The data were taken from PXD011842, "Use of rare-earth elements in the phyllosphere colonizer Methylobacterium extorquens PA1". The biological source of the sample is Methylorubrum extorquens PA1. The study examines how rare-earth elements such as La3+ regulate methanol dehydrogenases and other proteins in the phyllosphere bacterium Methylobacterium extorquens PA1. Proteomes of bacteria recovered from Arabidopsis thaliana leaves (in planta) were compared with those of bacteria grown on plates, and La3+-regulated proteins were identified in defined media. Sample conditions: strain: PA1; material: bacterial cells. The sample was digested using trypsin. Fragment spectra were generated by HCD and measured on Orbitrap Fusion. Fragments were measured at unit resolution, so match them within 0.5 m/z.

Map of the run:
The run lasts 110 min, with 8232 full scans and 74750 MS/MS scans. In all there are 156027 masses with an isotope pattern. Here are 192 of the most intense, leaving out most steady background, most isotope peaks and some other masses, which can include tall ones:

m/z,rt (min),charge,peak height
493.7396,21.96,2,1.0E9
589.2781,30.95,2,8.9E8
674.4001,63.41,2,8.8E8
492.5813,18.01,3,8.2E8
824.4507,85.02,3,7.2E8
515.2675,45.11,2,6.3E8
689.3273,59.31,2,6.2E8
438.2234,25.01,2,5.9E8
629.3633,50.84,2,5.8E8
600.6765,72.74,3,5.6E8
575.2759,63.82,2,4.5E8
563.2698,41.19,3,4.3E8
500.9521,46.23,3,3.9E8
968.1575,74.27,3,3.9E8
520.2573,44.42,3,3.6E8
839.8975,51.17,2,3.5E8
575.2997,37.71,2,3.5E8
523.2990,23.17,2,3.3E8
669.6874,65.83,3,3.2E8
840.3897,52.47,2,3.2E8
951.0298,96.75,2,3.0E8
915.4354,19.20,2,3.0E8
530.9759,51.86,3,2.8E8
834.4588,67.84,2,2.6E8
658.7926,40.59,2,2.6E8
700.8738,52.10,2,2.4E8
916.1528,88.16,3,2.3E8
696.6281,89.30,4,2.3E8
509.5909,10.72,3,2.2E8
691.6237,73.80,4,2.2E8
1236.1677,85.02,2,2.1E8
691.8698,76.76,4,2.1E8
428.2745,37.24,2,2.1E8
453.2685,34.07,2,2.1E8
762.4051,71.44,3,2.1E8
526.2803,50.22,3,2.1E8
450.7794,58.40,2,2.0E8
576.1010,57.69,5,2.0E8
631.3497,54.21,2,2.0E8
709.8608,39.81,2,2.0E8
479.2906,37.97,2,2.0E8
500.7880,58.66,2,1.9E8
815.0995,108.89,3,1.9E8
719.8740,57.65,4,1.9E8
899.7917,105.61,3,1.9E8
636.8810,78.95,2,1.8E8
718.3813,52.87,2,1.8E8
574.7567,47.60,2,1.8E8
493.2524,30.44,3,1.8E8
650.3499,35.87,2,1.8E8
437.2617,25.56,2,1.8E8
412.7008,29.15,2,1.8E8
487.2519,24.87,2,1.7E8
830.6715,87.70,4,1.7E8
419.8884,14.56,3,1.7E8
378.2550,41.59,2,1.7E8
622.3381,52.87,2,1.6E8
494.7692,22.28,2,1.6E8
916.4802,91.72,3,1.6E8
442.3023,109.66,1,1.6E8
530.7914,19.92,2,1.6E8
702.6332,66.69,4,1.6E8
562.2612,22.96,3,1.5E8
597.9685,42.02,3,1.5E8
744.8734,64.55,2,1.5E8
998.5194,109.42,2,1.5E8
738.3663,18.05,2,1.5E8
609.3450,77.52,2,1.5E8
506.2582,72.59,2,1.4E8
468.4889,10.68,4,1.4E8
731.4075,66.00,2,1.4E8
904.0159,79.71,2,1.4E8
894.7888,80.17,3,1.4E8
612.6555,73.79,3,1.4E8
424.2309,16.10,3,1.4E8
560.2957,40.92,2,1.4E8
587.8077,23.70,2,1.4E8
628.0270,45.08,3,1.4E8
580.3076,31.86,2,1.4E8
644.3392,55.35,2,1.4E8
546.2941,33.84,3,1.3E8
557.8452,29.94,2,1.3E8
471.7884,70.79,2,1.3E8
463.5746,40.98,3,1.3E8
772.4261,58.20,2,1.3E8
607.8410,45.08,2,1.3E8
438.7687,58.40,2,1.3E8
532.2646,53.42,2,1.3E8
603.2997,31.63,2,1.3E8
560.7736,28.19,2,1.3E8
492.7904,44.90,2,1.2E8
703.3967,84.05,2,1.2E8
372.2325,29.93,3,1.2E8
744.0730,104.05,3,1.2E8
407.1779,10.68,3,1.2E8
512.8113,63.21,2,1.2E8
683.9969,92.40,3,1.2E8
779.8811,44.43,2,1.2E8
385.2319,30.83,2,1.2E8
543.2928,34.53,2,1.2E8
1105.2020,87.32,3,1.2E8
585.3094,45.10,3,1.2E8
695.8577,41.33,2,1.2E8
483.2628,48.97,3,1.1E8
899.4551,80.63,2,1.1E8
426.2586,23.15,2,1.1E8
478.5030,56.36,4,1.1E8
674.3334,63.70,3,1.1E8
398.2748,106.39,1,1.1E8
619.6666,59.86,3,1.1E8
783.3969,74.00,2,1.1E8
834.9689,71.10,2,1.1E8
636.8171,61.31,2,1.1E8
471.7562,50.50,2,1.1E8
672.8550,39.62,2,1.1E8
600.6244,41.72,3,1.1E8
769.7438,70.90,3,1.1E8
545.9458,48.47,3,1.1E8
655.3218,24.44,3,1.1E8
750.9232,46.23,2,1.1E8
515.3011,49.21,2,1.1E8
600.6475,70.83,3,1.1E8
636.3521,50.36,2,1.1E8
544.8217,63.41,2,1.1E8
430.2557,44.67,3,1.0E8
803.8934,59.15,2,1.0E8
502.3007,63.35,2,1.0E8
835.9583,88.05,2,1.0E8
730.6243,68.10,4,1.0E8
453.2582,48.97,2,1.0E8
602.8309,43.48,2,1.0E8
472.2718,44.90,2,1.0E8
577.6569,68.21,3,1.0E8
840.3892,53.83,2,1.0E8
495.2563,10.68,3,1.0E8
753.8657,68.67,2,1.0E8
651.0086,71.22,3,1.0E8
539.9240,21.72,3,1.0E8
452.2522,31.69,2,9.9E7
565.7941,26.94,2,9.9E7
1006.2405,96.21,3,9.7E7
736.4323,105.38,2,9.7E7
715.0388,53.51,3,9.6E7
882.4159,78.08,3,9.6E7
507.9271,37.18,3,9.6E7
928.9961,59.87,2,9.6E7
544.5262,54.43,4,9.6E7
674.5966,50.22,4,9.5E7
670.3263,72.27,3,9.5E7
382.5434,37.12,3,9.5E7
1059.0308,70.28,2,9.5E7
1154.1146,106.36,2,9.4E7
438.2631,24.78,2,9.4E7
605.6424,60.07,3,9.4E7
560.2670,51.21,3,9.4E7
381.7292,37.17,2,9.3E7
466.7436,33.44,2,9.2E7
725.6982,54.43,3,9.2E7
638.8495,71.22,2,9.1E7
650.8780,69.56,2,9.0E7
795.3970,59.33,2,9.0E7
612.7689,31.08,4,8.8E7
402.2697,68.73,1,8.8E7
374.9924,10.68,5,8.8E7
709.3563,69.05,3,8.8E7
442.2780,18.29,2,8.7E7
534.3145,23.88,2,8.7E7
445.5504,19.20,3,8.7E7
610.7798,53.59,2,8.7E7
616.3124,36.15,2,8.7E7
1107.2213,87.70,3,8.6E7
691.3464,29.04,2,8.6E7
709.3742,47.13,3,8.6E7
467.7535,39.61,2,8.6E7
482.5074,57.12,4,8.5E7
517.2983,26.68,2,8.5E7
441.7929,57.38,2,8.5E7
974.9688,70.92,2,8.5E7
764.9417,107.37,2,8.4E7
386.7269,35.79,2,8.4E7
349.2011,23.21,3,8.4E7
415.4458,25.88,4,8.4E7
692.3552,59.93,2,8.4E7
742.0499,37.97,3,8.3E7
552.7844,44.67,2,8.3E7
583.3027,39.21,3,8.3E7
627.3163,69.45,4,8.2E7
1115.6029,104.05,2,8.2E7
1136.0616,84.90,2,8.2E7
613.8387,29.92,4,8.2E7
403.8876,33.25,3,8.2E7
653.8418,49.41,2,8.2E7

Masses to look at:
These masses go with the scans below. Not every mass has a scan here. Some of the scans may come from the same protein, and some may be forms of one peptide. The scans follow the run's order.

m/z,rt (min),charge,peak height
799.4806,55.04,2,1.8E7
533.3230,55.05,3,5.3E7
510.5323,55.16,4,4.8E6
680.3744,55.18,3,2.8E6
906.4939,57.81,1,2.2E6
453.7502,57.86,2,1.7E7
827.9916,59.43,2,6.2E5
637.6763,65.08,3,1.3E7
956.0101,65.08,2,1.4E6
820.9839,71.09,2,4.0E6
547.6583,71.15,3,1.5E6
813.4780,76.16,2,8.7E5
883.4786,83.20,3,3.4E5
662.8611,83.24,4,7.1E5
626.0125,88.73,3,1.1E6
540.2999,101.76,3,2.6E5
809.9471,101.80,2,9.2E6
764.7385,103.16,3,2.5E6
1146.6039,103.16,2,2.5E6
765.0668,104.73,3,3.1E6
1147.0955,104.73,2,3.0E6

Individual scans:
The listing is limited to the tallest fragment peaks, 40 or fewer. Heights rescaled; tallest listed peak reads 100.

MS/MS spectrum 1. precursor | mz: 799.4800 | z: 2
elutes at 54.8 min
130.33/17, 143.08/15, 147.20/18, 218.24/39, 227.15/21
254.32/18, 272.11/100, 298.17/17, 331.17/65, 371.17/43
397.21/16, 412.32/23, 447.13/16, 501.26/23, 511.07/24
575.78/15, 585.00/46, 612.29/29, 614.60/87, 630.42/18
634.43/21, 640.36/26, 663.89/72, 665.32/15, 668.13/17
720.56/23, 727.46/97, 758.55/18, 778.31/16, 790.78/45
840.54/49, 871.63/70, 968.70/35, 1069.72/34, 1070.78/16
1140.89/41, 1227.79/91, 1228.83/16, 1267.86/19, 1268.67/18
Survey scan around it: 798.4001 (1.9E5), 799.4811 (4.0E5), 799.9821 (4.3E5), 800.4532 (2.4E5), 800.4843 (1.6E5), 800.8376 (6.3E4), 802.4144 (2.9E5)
Top hit: SALVSATKLPEAVIAK
Assignment confidence: very strong, 99%
What each peak is: b3 (272.11) | y7 (727.46) | y12 (1227.79) | y12++ (614.60) | y13++ (663.89) | b9 (871.63) | y3 (331.17) | y8 (840.54) | b12++ (585.00) | parent-H2O++ (790.78) | b4 (371.17) | y11 (1140.89) | y2 (218.24) | y9 (968.70) | y10 (1069.72) | b7-H2O or y6-H2O (612.29) | y5 (501.26) | y4-H2O (412.32) | y14++ (720.56) | b13++ (634.43) | b13 (1267.86) | b3-H2O (254.32) | b7 or y6 (630.42) | y1 (147.20) | b13 isotope (1268.67) | b8 (758.55) | y10 isotope (1070.78) | y12 isotope (1228.83)

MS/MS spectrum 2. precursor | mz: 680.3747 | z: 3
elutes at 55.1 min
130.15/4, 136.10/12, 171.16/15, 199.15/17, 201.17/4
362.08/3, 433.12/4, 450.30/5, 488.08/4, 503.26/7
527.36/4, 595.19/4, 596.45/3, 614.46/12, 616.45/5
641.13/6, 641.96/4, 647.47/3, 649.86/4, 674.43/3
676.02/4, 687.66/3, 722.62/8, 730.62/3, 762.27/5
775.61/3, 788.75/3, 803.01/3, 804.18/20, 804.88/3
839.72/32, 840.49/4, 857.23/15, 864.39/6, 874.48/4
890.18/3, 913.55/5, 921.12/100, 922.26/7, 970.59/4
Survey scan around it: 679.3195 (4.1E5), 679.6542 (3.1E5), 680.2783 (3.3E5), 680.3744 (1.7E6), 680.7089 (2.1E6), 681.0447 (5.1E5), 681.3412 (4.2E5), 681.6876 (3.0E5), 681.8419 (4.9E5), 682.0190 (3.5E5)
Top hit: VVYAYSRPEWTALVTRK
Assignment confidence: very strong, 99%
What each peak is: y15++ (921.12) | y14++ (839.72) | y13++ (804.18) | b2 (199.15) | a2 (171.16) | y15+++ (614.46) | imm(Y) (136.10) | y12++ (722.62) | y4 (503.26) | y5 (616.45) | y16++ (970.59) | y1-NH3 (130.15) | y8++ (488.08) | b4 (433.12) | b3 (362.08) | b5 (596.45) | y6 (687.66)

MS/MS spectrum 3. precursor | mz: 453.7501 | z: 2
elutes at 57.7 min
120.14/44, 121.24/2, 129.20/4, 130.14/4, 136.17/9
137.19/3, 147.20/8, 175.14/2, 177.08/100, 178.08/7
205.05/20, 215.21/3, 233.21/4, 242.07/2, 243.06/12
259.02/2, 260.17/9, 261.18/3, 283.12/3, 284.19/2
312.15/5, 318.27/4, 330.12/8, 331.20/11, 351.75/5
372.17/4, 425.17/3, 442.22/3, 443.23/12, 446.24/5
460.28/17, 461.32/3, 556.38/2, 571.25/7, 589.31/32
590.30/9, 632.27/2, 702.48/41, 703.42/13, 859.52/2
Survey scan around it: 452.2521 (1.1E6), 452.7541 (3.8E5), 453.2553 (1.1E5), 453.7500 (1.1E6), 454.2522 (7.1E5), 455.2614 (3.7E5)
Top hit: GFLEEALK
Assignment confidence: very strong, 99%
What each peak is: a2 (177.08) | imm(F) (120.14) | y6 (702.48) | y5 (589.31) | b2 (205.05) | y4 (460.28) | y6 isotope (703.42) | y4-NH3 (443.23) | y3 (331.20) | y2 (260.17) | y5 isotope (590.30) | y1 (147.20) | y5-H2O (571.25) | y6++ (351.75) | y1-NH3 (130.14) | b3 (318.27) | y1-H2O (129.20) | y4-H2O (442.22) | y7++ (425.17) | y4 isotope (461.32)

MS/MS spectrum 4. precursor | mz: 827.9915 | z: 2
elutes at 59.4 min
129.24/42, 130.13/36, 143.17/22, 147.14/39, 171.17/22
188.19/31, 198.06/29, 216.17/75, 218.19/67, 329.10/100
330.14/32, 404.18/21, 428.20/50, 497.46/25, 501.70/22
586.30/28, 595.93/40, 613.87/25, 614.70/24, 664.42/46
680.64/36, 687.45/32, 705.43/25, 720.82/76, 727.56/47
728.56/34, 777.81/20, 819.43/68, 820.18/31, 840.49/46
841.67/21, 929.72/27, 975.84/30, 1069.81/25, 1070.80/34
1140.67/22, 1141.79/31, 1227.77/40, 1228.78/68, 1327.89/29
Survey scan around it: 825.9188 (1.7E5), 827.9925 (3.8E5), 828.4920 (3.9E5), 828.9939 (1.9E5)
Against scan 1, this peptide measures about 57.02 Da heavier. Shared peaks include scan 1's y1, y2, y7, y8, y10, y11, y12 and y14++. Moved by the same mass: scan 1's b3 to 329.10, b4 to 428.20.
Top hit: [Carbamidomethyl]-SALVSATKLPEAVIAK
Assignment confidence: moderate, 75%
Other candidates: anything else, very weak, 25%
What each peak is: b3 (329.10) | y14++ (720.82) | b2 (216.17) | y2 (218.19) | b4 (428.20) | y7 (727.56) | y8 (840.49) | y12 (1227.77) | y1 (147.14) | b7 (687.45) | a2 (188.19) | b2-H2O (198.06) | b6 (586.30) | y10 (1069.81) | y11 (1140.67) | y8 isotope (841.67)

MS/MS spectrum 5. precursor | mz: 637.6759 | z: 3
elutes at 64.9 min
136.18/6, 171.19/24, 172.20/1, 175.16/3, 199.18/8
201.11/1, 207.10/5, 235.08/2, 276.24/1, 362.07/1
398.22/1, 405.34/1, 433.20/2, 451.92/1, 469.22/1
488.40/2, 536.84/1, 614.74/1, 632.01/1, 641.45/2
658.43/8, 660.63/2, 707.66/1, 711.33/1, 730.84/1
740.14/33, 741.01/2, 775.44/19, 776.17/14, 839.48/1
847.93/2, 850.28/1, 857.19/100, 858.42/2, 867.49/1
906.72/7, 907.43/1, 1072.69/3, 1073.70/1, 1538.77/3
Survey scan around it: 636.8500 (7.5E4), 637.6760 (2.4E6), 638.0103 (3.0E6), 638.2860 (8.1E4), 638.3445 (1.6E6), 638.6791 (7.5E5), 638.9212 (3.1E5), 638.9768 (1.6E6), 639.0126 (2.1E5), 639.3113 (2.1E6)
Relative to scan 2, the neutral mass is about 128.10 Da lighter. The peaks in common include scan 2's b2. Shifted by that mass, divided by the ion's charge: scan 2's y5 to 488.40 (y4 here), y12++ to 658.43 (y11++ here), y13++ to 740.14 (y12++ here), y14++ to 775.44 (y13++ here), y15++ to 857.19 (y14++ here).
Top hit: VVYAYSRPEWTALVTR
Assignment confidence: very strong, 99%
What each peak is: y14++ (857.19) | y12++ (740.14) | a2 (171.19) | y13++ (775.44) | b2 (199.18) | y11++ (658.43) | y15++ (906.72) | imm(Y) (136.18) | y9 (1072.69) | y1 (175.16) | y4 (488.40) | y2 (276.24) | b7 (839.48) | y9 isotope (1073.70)

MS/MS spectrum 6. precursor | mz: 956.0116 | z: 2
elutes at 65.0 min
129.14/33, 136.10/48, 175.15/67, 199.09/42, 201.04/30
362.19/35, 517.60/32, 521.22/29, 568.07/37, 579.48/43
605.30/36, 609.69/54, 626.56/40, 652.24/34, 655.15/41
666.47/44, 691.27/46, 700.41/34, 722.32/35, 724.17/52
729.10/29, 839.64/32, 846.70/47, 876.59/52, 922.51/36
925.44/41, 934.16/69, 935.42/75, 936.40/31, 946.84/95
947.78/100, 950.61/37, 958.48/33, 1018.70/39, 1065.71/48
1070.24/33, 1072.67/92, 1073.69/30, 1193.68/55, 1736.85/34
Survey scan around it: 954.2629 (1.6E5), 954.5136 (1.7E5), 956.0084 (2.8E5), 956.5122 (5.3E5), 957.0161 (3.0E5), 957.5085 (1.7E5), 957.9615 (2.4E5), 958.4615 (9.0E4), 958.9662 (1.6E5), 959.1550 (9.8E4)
Same neutral mass as scan 5, in a different charge state and at about the same time. The peaks in common include that scan's b2, b7, y1 and y9.
Top hit: VVYAYSRPEWTALVTR
Assignment confidence: strong, 90%
What each peak is: parent-H2O++ (946.84) | y9 (1072.67) | y1 (175.15) | b9 (1065.71) | imm(Y) (136.10) | y7 (846.70) | b2 (199.09) | b10++ (626.56) | b3 (362.19) | b15 (1736.85) | b7 (839.64) | y9 isotope (1073.69)

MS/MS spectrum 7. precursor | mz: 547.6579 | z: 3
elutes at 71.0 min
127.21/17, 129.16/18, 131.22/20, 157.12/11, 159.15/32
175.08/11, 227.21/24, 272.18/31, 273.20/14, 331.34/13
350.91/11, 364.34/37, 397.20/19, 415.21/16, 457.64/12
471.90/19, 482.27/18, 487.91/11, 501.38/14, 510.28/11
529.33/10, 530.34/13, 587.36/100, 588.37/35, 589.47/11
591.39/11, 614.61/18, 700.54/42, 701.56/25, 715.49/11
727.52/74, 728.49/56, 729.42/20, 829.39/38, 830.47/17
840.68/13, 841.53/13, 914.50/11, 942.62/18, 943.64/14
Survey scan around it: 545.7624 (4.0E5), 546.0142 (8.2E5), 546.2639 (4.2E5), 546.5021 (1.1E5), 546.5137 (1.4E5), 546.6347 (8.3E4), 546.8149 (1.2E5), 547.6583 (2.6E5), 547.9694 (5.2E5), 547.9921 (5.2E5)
Top hit: unidentified

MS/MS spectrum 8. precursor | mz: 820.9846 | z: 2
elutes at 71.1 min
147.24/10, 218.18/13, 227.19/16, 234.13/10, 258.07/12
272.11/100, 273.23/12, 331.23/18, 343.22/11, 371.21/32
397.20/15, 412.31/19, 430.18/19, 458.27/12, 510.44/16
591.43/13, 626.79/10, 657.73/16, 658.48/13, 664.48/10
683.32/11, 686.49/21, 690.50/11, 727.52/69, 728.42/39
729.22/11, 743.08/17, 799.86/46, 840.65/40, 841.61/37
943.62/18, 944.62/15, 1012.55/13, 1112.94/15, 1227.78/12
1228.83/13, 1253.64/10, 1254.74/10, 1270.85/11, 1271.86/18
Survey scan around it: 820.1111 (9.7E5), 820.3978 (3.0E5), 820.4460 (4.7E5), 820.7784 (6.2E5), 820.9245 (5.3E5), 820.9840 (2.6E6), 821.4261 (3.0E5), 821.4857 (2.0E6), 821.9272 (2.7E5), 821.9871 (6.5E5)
Against scan 1, this peptide measures about 43.01 Da heavier. Recurring here: that scan's b3, b4, y1, y2, y3, y7 and y8. Moved by the same mass: that scan's y12 to 1270.85.
Top hit: SALVSATK[Carbamyl]LPEAVIAK
Assignment confidence: strong, 90%
What each peak is: b3 (272.11) | y7 (727.52) | y8 (840.65) | y7 isotope (728.42) | b4 (371.21) | y4 or a5 (430.18) | y4-H2O (412.31) | y3 (331.23) | y2 (218.18) | b5 (458.27) | y12 (1270.85) | a4 (343.22) | y12-NH3 (1253.64) | y1 (147.24) | y12-NH3 isotope (1254.74)

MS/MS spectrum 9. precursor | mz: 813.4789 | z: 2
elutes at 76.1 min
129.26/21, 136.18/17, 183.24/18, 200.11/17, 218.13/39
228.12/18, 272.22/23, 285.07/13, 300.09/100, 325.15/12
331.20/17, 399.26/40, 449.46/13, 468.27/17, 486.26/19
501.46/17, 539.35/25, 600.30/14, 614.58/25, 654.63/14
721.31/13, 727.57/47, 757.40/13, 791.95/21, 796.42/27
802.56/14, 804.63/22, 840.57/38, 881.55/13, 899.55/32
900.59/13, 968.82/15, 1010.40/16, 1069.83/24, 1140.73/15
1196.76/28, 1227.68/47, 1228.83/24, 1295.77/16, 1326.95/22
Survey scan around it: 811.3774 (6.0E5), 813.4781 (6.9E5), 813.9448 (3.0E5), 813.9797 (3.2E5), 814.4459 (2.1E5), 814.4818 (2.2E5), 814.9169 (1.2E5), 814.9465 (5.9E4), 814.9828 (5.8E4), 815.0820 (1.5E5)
Compared with scan 1, this peptide measures about 28.00 Da heavier. Recurring here: that scan's y5, y7, y8, y9, y10, y11, y12 and y12++. Shifted by that mass: scan 1's b3 to 300.09, b4 to 399.26, b9 to 899.55, b13 to 1295.77.
Top hit: [Formyl]-SALVSATKLPEAVIAK
Assignment confidence: strong, 85%
Other candidates: anything else, very weak, 15%
What each peak is: b3 (300.09) | y12 (1227.68) | y7 (727.57) | b4 (399.26) | y2 (218.13) | y8 (840.57) | b9 (899.55) | b12 (1196.76) | y12++ (614.58) | b6-H2O (539.35) | y12 isotope (1228.83) | y10 (1069.83) | a3 (272.22) | parent-H2O++ (804.63) | y13 (1326.95) | y1-H2O (129.26) | b5 (486.26) | b5-H2O (468.27) | y5 (501.46) | y2-H2O (200.11) | y3 (331.20) | b13 (1295.77) | y9 (968.82) | y11 (1140.73) | b9 isotope (900.59) | b9-H2O (881.55)

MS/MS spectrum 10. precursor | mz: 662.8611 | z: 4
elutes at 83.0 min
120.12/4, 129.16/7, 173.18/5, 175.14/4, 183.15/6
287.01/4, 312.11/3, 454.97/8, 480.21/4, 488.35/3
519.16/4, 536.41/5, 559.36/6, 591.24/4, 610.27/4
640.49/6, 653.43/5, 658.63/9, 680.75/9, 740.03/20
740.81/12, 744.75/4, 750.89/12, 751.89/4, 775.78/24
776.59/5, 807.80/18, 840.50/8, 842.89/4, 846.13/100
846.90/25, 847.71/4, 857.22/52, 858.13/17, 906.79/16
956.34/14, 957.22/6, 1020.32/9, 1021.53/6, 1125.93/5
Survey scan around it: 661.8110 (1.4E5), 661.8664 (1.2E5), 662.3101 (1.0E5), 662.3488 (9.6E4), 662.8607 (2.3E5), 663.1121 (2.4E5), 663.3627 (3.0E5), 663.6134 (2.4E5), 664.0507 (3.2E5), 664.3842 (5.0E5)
Against scan 5, the neutral mass is about 737.41 Da heavier. Shared peaks include that scan's y1, y4, y12++, y13++, y14++ and y15++.
Top hit: IN[Deamidated]GNPIKVVYAYSRPEWTALVTR
Assignment confidence: moderate, 80%
Other candidates: INGN[Deamidated]PIKVVYAYSRPEWTALVTR, very weak, 5%; anything else, very weak, 15%
Too few site-determining ions to place the modification firmly.
What each peak is for the first candidate: y22+++ or y7 (846.13) | y14++ (857.22) | y13++ (775.78) | y12++ (740.03) | y21+++ (807.80) | y15++ (906.79) | y16++ (956.34) | y19+++ (750.89) | y17++ (1020.32) | y17+++ (680.75) | y5 (559.36) | b6 (610.27) | b5-NH3 (480.21) | y1 (175.14) | y4 (488.35)

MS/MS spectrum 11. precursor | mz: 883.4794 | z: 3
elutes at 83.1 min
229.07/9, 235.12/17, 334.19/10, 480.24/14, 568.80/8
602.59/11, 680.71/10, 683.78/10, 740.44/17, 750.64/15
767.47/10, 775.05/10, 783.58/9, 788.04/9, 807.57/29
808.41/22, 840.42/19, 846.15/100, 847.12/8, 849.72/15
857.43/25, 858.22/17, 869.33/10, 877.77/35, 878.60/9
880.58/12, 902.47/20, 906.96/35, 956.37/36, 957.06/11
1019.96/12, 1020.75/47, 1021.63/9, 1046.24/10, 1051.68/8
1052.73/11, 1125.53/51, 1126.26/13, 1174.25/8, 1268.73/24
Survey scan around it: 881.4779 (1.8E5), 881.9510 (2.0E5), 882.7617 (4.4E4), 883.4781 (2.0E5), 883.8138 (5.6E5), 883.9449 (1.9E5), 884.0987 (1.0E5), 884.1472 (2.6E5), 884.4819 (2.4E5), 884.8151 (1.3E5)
Top hit: no peptide assigned

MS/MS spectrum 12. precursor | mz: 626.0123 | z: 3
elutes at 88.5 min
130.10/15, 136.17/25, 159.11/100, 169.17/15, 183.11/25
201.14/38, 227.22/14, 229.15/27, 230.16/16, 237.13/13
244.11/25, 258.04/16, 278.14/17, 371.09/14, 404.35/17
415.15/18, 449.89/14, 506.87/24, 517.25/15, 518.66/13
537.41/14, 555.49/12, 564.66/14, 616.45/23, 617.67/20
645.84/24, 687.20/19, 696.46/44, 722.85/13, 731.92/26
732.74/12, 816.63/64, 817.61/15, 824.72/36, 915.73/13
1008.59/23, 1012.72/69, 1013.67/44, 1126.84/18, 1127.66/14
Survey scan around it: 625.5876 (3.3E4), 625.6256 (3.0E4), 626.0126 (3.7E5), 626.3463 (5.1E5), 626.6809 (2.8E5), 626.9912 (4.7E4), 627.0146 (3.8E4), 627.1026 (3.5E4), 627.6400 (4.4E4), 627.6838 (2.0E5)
Top hit: LDWATYNPVSLVLKEK
Assignment confidence: very strong, 99%
What each peak is: imm(W) (159.11) | y9 (1012.72) | y7 (816.63) | y9 isotope (1013.67) | a2 (201.14) | y14++ (824.72) | b2 (229.15) | y13++ (731.92) | imm(Y) (136.17) | y11++ (645.84) | y9++ (506.87) | y5 (616.45) | b3 (415.15) | y10 (1126.84) | y3 (404.35) | y4 (517.25) | y1-NH3 (130.10) | y7 isotope (817.61) | y10 isotope (1127.66) | y8 (915.73)

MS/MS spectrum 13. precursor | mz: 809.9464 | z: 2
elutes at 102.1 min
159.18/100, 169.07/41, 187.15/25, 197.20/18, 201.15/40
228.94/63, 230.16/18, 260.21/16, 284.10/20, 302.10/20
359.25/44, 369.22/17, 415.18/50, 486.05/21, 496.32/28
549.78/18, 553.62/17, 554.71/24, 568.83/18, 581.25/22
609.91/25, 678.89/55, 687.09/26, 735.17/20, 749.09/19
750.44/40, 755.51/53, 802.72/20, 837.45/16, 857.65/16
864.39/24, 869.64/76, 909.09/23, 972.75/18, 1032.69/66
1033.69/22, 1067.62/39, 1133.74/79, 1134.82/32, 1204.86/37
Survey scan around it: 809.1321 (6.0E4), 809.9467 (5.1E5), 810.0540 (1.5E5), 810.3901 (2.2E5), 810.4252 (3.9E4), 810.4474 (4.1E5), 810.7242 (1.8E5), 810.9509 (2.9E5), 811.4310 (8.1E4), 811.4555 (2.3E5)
Compared with scan 12, this peptide measures about 257.14 Da lighter. Shared peaks include that scan's b2 and b3. Shifted by that mass: that scan's y4 to 260.21 (y2 here), y5 to 359.25 (y3 here), y9 to 755.51 (y7 here), y10 to 869.64 (y8 here).
Top hit: LDWATYNPVSLVLK
Assignment confidence: very strong, 99%
What each peak is: imm(W) (159.18) | y10 (1133.74) | y8 (869.64) | y9 (1032.69) | b2 (228.94) | y7 (755.51) | b3 (415.18) | y3 (359.25) | a2 (201.15) | b6 (750.44) | y11 (1204.86) | y10 isotope (1134.82) | y12-H2O++ (687.09) | b7 (864.39) | y9 isotope (1033.69) | b4 (486.05) | y7-H2O++ (369.22) | y2 (260.21)

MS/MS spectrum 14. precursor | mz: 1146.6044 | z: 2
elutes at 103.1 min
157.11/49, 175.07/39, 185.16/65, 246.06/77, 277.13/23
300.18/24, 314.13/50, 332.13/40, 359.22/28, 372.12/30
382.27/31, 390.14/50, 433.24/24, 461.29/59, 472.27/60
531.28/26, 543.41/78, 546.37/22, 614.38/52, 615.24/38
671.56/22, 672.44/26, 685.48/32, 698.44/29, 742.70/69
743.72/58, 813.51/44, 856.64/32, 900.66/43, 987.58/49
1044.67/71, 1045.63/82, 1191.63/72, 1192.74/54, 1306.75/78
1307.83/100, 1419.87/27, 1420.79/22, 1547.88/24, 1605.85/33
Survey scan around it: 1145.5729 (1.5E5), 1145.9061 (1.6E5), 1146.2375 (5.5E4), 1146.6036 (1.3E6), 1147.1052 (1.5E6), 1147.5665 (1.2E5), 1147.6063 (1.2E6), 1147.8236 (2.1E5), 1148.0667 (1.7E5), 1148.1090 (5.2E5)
Top hit: ALEFLNGGAIDFGSSAGAAALLAR
Assignment confidence: very strong, 99%
What each peak is: y14 (1306.75) | y5 (543.41) | y2 (246.06) | y13 (1191.63) | y12 (1044.67) | b2 (185.16) | y4 (472.27) | b4 (461.29) | y13 isotope (1192.74) | y6 (614.38) | b3 (314.13) | a2 (157.11) | y11 (987.58) | y9 (813.51) | y10 (900.66) | y1 (175.07) | y7 (685.48) | y3 (359.22) | y15 (1419.87) | a4 (433.24) | y17 (1547.88) | a5 (546.37) | y15 isotope (1420.79) | b6-NH3 (671.56)

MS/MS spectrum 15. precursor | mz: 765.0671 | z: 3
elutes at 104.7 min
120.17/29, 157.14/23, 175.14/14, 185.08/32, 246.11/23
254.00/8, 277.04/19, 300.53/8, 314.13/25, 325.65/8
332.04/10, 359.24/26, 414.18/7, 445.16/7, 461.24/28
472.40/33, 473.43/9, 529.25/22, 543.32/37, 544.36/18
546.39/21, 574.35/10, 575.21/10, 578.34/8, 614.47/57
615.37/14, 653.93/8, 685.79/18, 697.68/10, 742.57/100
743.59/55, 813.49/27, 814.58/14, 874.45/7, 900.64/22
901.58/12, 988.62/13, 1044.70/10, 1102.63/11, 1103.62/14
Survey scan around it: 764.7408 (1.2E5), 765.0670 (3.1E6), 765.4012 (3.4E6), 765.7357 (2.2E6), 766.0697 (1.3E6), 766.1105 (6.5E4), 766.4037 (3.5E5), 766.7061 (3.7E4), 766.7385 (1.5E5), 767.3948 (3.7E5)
Relative to scan 14, this peptide measures about 0.99 Da heavier. Recurring here: scan 14's y2, y3, y4, y5, y6, y9, y10 and y12.
Top hit: ALEFLN[Deamidated]GGAIDFGSSAGAAALLAR
Assignment confidence: strong, 90%
What each peak is: y8 (742.57) | y6 (614.47) | y8 isotope (743.59) | y5 (543.32) | y4 (472.40) | b2 (185.08) | imm(F) (120.17) | b4 (461.24) | y9 (813.49) | y3 (359.24) | b3 (314.13) | y2 (246.11) | a2 or y1-H2O (157.14) | y10 (900.64) | y9 isotope (814.58) | y1 (175.14) | y6 isotope (615.37) | y10 isotope (901.58) | b11 or y23-H2O++ (1102.63) | b5 (574.35) | y12 (1044.70) | b14++ (697.68) | y4 isotope (473.43) | b13++ or y14++ (653.93) | b9 (874.45)

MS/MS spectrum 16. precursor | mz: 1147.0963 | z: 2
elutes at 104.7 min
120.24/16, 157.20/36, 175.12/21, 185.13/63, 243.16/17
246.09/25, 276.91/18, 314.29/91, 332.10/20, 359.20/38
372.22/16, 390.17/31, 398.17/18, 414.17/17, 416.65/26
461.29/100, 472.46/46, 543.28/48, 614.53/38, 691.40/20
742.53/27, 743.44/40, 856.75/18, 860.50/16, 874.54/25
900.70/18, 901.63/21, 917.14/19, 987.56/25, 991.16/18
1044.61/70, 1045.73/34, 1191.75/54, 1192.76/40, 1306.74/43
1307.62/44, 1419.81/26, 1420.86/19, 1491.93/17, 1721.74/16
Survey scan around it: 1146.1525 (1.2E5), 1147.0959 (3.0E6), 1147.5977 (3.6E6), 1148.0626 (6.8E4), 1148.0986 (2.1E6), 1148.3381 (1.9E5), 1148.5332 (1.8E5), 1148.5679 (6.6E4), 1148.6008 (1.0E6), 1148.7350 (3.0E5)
Same neutral mass as scan 15, in a different charge state and at about the same time. The peaks in common include scan 15's y2, y3, y4, y5, y6, y8, y10 and y12.
Top hit: ALEFLN[Deamidated]GGAIDFGSSAGAAALLAR
Assignment confidence: strong, 85%
Other candidates: anything else, very weak, 15%
What each peak is: b4 (461.29) | b3 (314.29) | y12 (1044.61) | b2 (185.13) | y13 (1191.75) | y5 (543.28) | y4 (472.46) | y14 isotope (1307.62) | y14 (1306.74) | y13 isotope (1192.76) | y6 (614.53) | y3 (359.20) | a2 (157.20) | y12 isotope (1045.73) | y8 (742.53) | y15 (1419.81) | b9 (874.54) | y11 or b10 (987.56) | y2 (246.09) | y1 (175.12) | y15 isotope (1420.86) | y20++ (917.14) | y10 (900.70) | y19++ (860.50) | imm(F) (120.24)

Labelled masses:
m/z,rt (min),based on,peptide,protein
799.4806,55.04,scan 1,SALVSATKLPEAVIAK,a variant or close relative of Putative aliphatic sulfonates-binding protein (A0AAX3WFX3)
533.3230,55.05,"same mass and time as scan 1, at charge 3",SALVSATKLPEAVIAK,a variant or close relative of Putative aliphatic sulfonates-binding protein (A0AAX3WFX3)
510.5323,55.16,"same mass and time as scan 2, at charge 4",VVYAYSRPEWTALVTRK,Putative aliphatic sulfonates-binding protein (A0AAX3WFX3)
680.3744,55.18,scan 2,VVYAYSRPEWTALVTRK,Putative aliphatic sulfonates-binding protein (A0AAX3WFX3)
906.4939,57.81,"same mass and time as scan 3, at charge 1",GFLEEALK,Putative aliphatic sulfonates-binding protein (A0AAX3WFX3)
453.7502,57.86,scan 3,GFLEEALK,Putative aliphatic sulfonates-binding protein (A0AAX3WFX3)
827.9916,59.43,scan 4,[Carbamidomethyl]-SALVSATKLPEAVIAK (uncertain),"a variant or close relative of Putative aliphatic sulfonates-binding protein (A0AAX3WFX3), if the peptide is right"
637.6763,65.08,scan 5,VVYAYSRPEWTALVTR,Putative aliphatic sulfonates-binding protein (A0AAX3WFX3)
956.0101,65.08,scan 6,VVYAYSRPEWTALVTR,Putative aliphatic sulfonates-binding protein (A0AAX3WFX3)
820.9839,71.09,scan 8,SALVSATK[Carbamyl]LPEAVIAK,a variant or close relative of Putative aliphatic sulfonates-binding protein (A0AAX3WFX3)
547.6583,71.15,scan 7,not assigned,-
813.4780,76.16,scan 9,[Formyl]-SALVSATKLPEAVIAK,a variant or close relative of Putative aliphatic sulfonates-binding protein (A0AAX3WFX3)
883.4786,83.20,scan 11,not assigned,-
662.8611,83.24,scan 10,IN[Deamidated]GNPIKVVYAYSRPEWTALVTR (site uncertain),Putative aliphatic sulfonates-binding protein (A0AAX3WFX3)
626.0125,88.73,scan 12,LDWATYNPVSLVLKEK,Putative aliphatic sulfonates-binding protein (A0AAX3WFX3)
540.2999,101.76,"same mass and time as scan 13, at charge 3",LDWATYNPVSLVLK,Putative aliphatic sulfonates-binding protein (A0AAX3WFX3)
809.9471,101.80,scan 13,LDWATYNPVSLVLK,Putative aliphatic sulfonates-binding protein (A0AAX3WFX3)
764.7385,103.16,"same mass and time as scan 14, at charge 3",ALEFLNGGAIDFGSSAGAAALLAR,Putative aliphatic sulfonates-binding protein (A0AAX3WFX3)
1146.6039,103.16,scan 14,ALEFLNGGAIDFGSSAGAAALLAR,Putative aliphatic sulfonates-binding protein (A0AAX3WFX3)
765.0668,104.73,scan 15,ALEFLN[Deamidated]GGAIDFGSSAGAAALLAR,Putative aliphatic sulfonates-binding protein (A0AAX3WFX3)
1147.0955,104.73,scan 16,ALEFLN[Deamidated]GGAIDFGSSAGAAALLAR,Putative aliphatic sulfonates-binding protein (A0AAX3WFX3)

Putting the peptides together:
- Scans 1, 2, 3, 5, 6, 8, 9, 10, 12, 13, 14, 15 and 16: 8 peptides of Putative aliphatic sulfonates-binding protein (KEC54_01430, A0AAX3WFX3, Methylorubrum extorquens) or of its close relatives. Scan 4 may belong here too.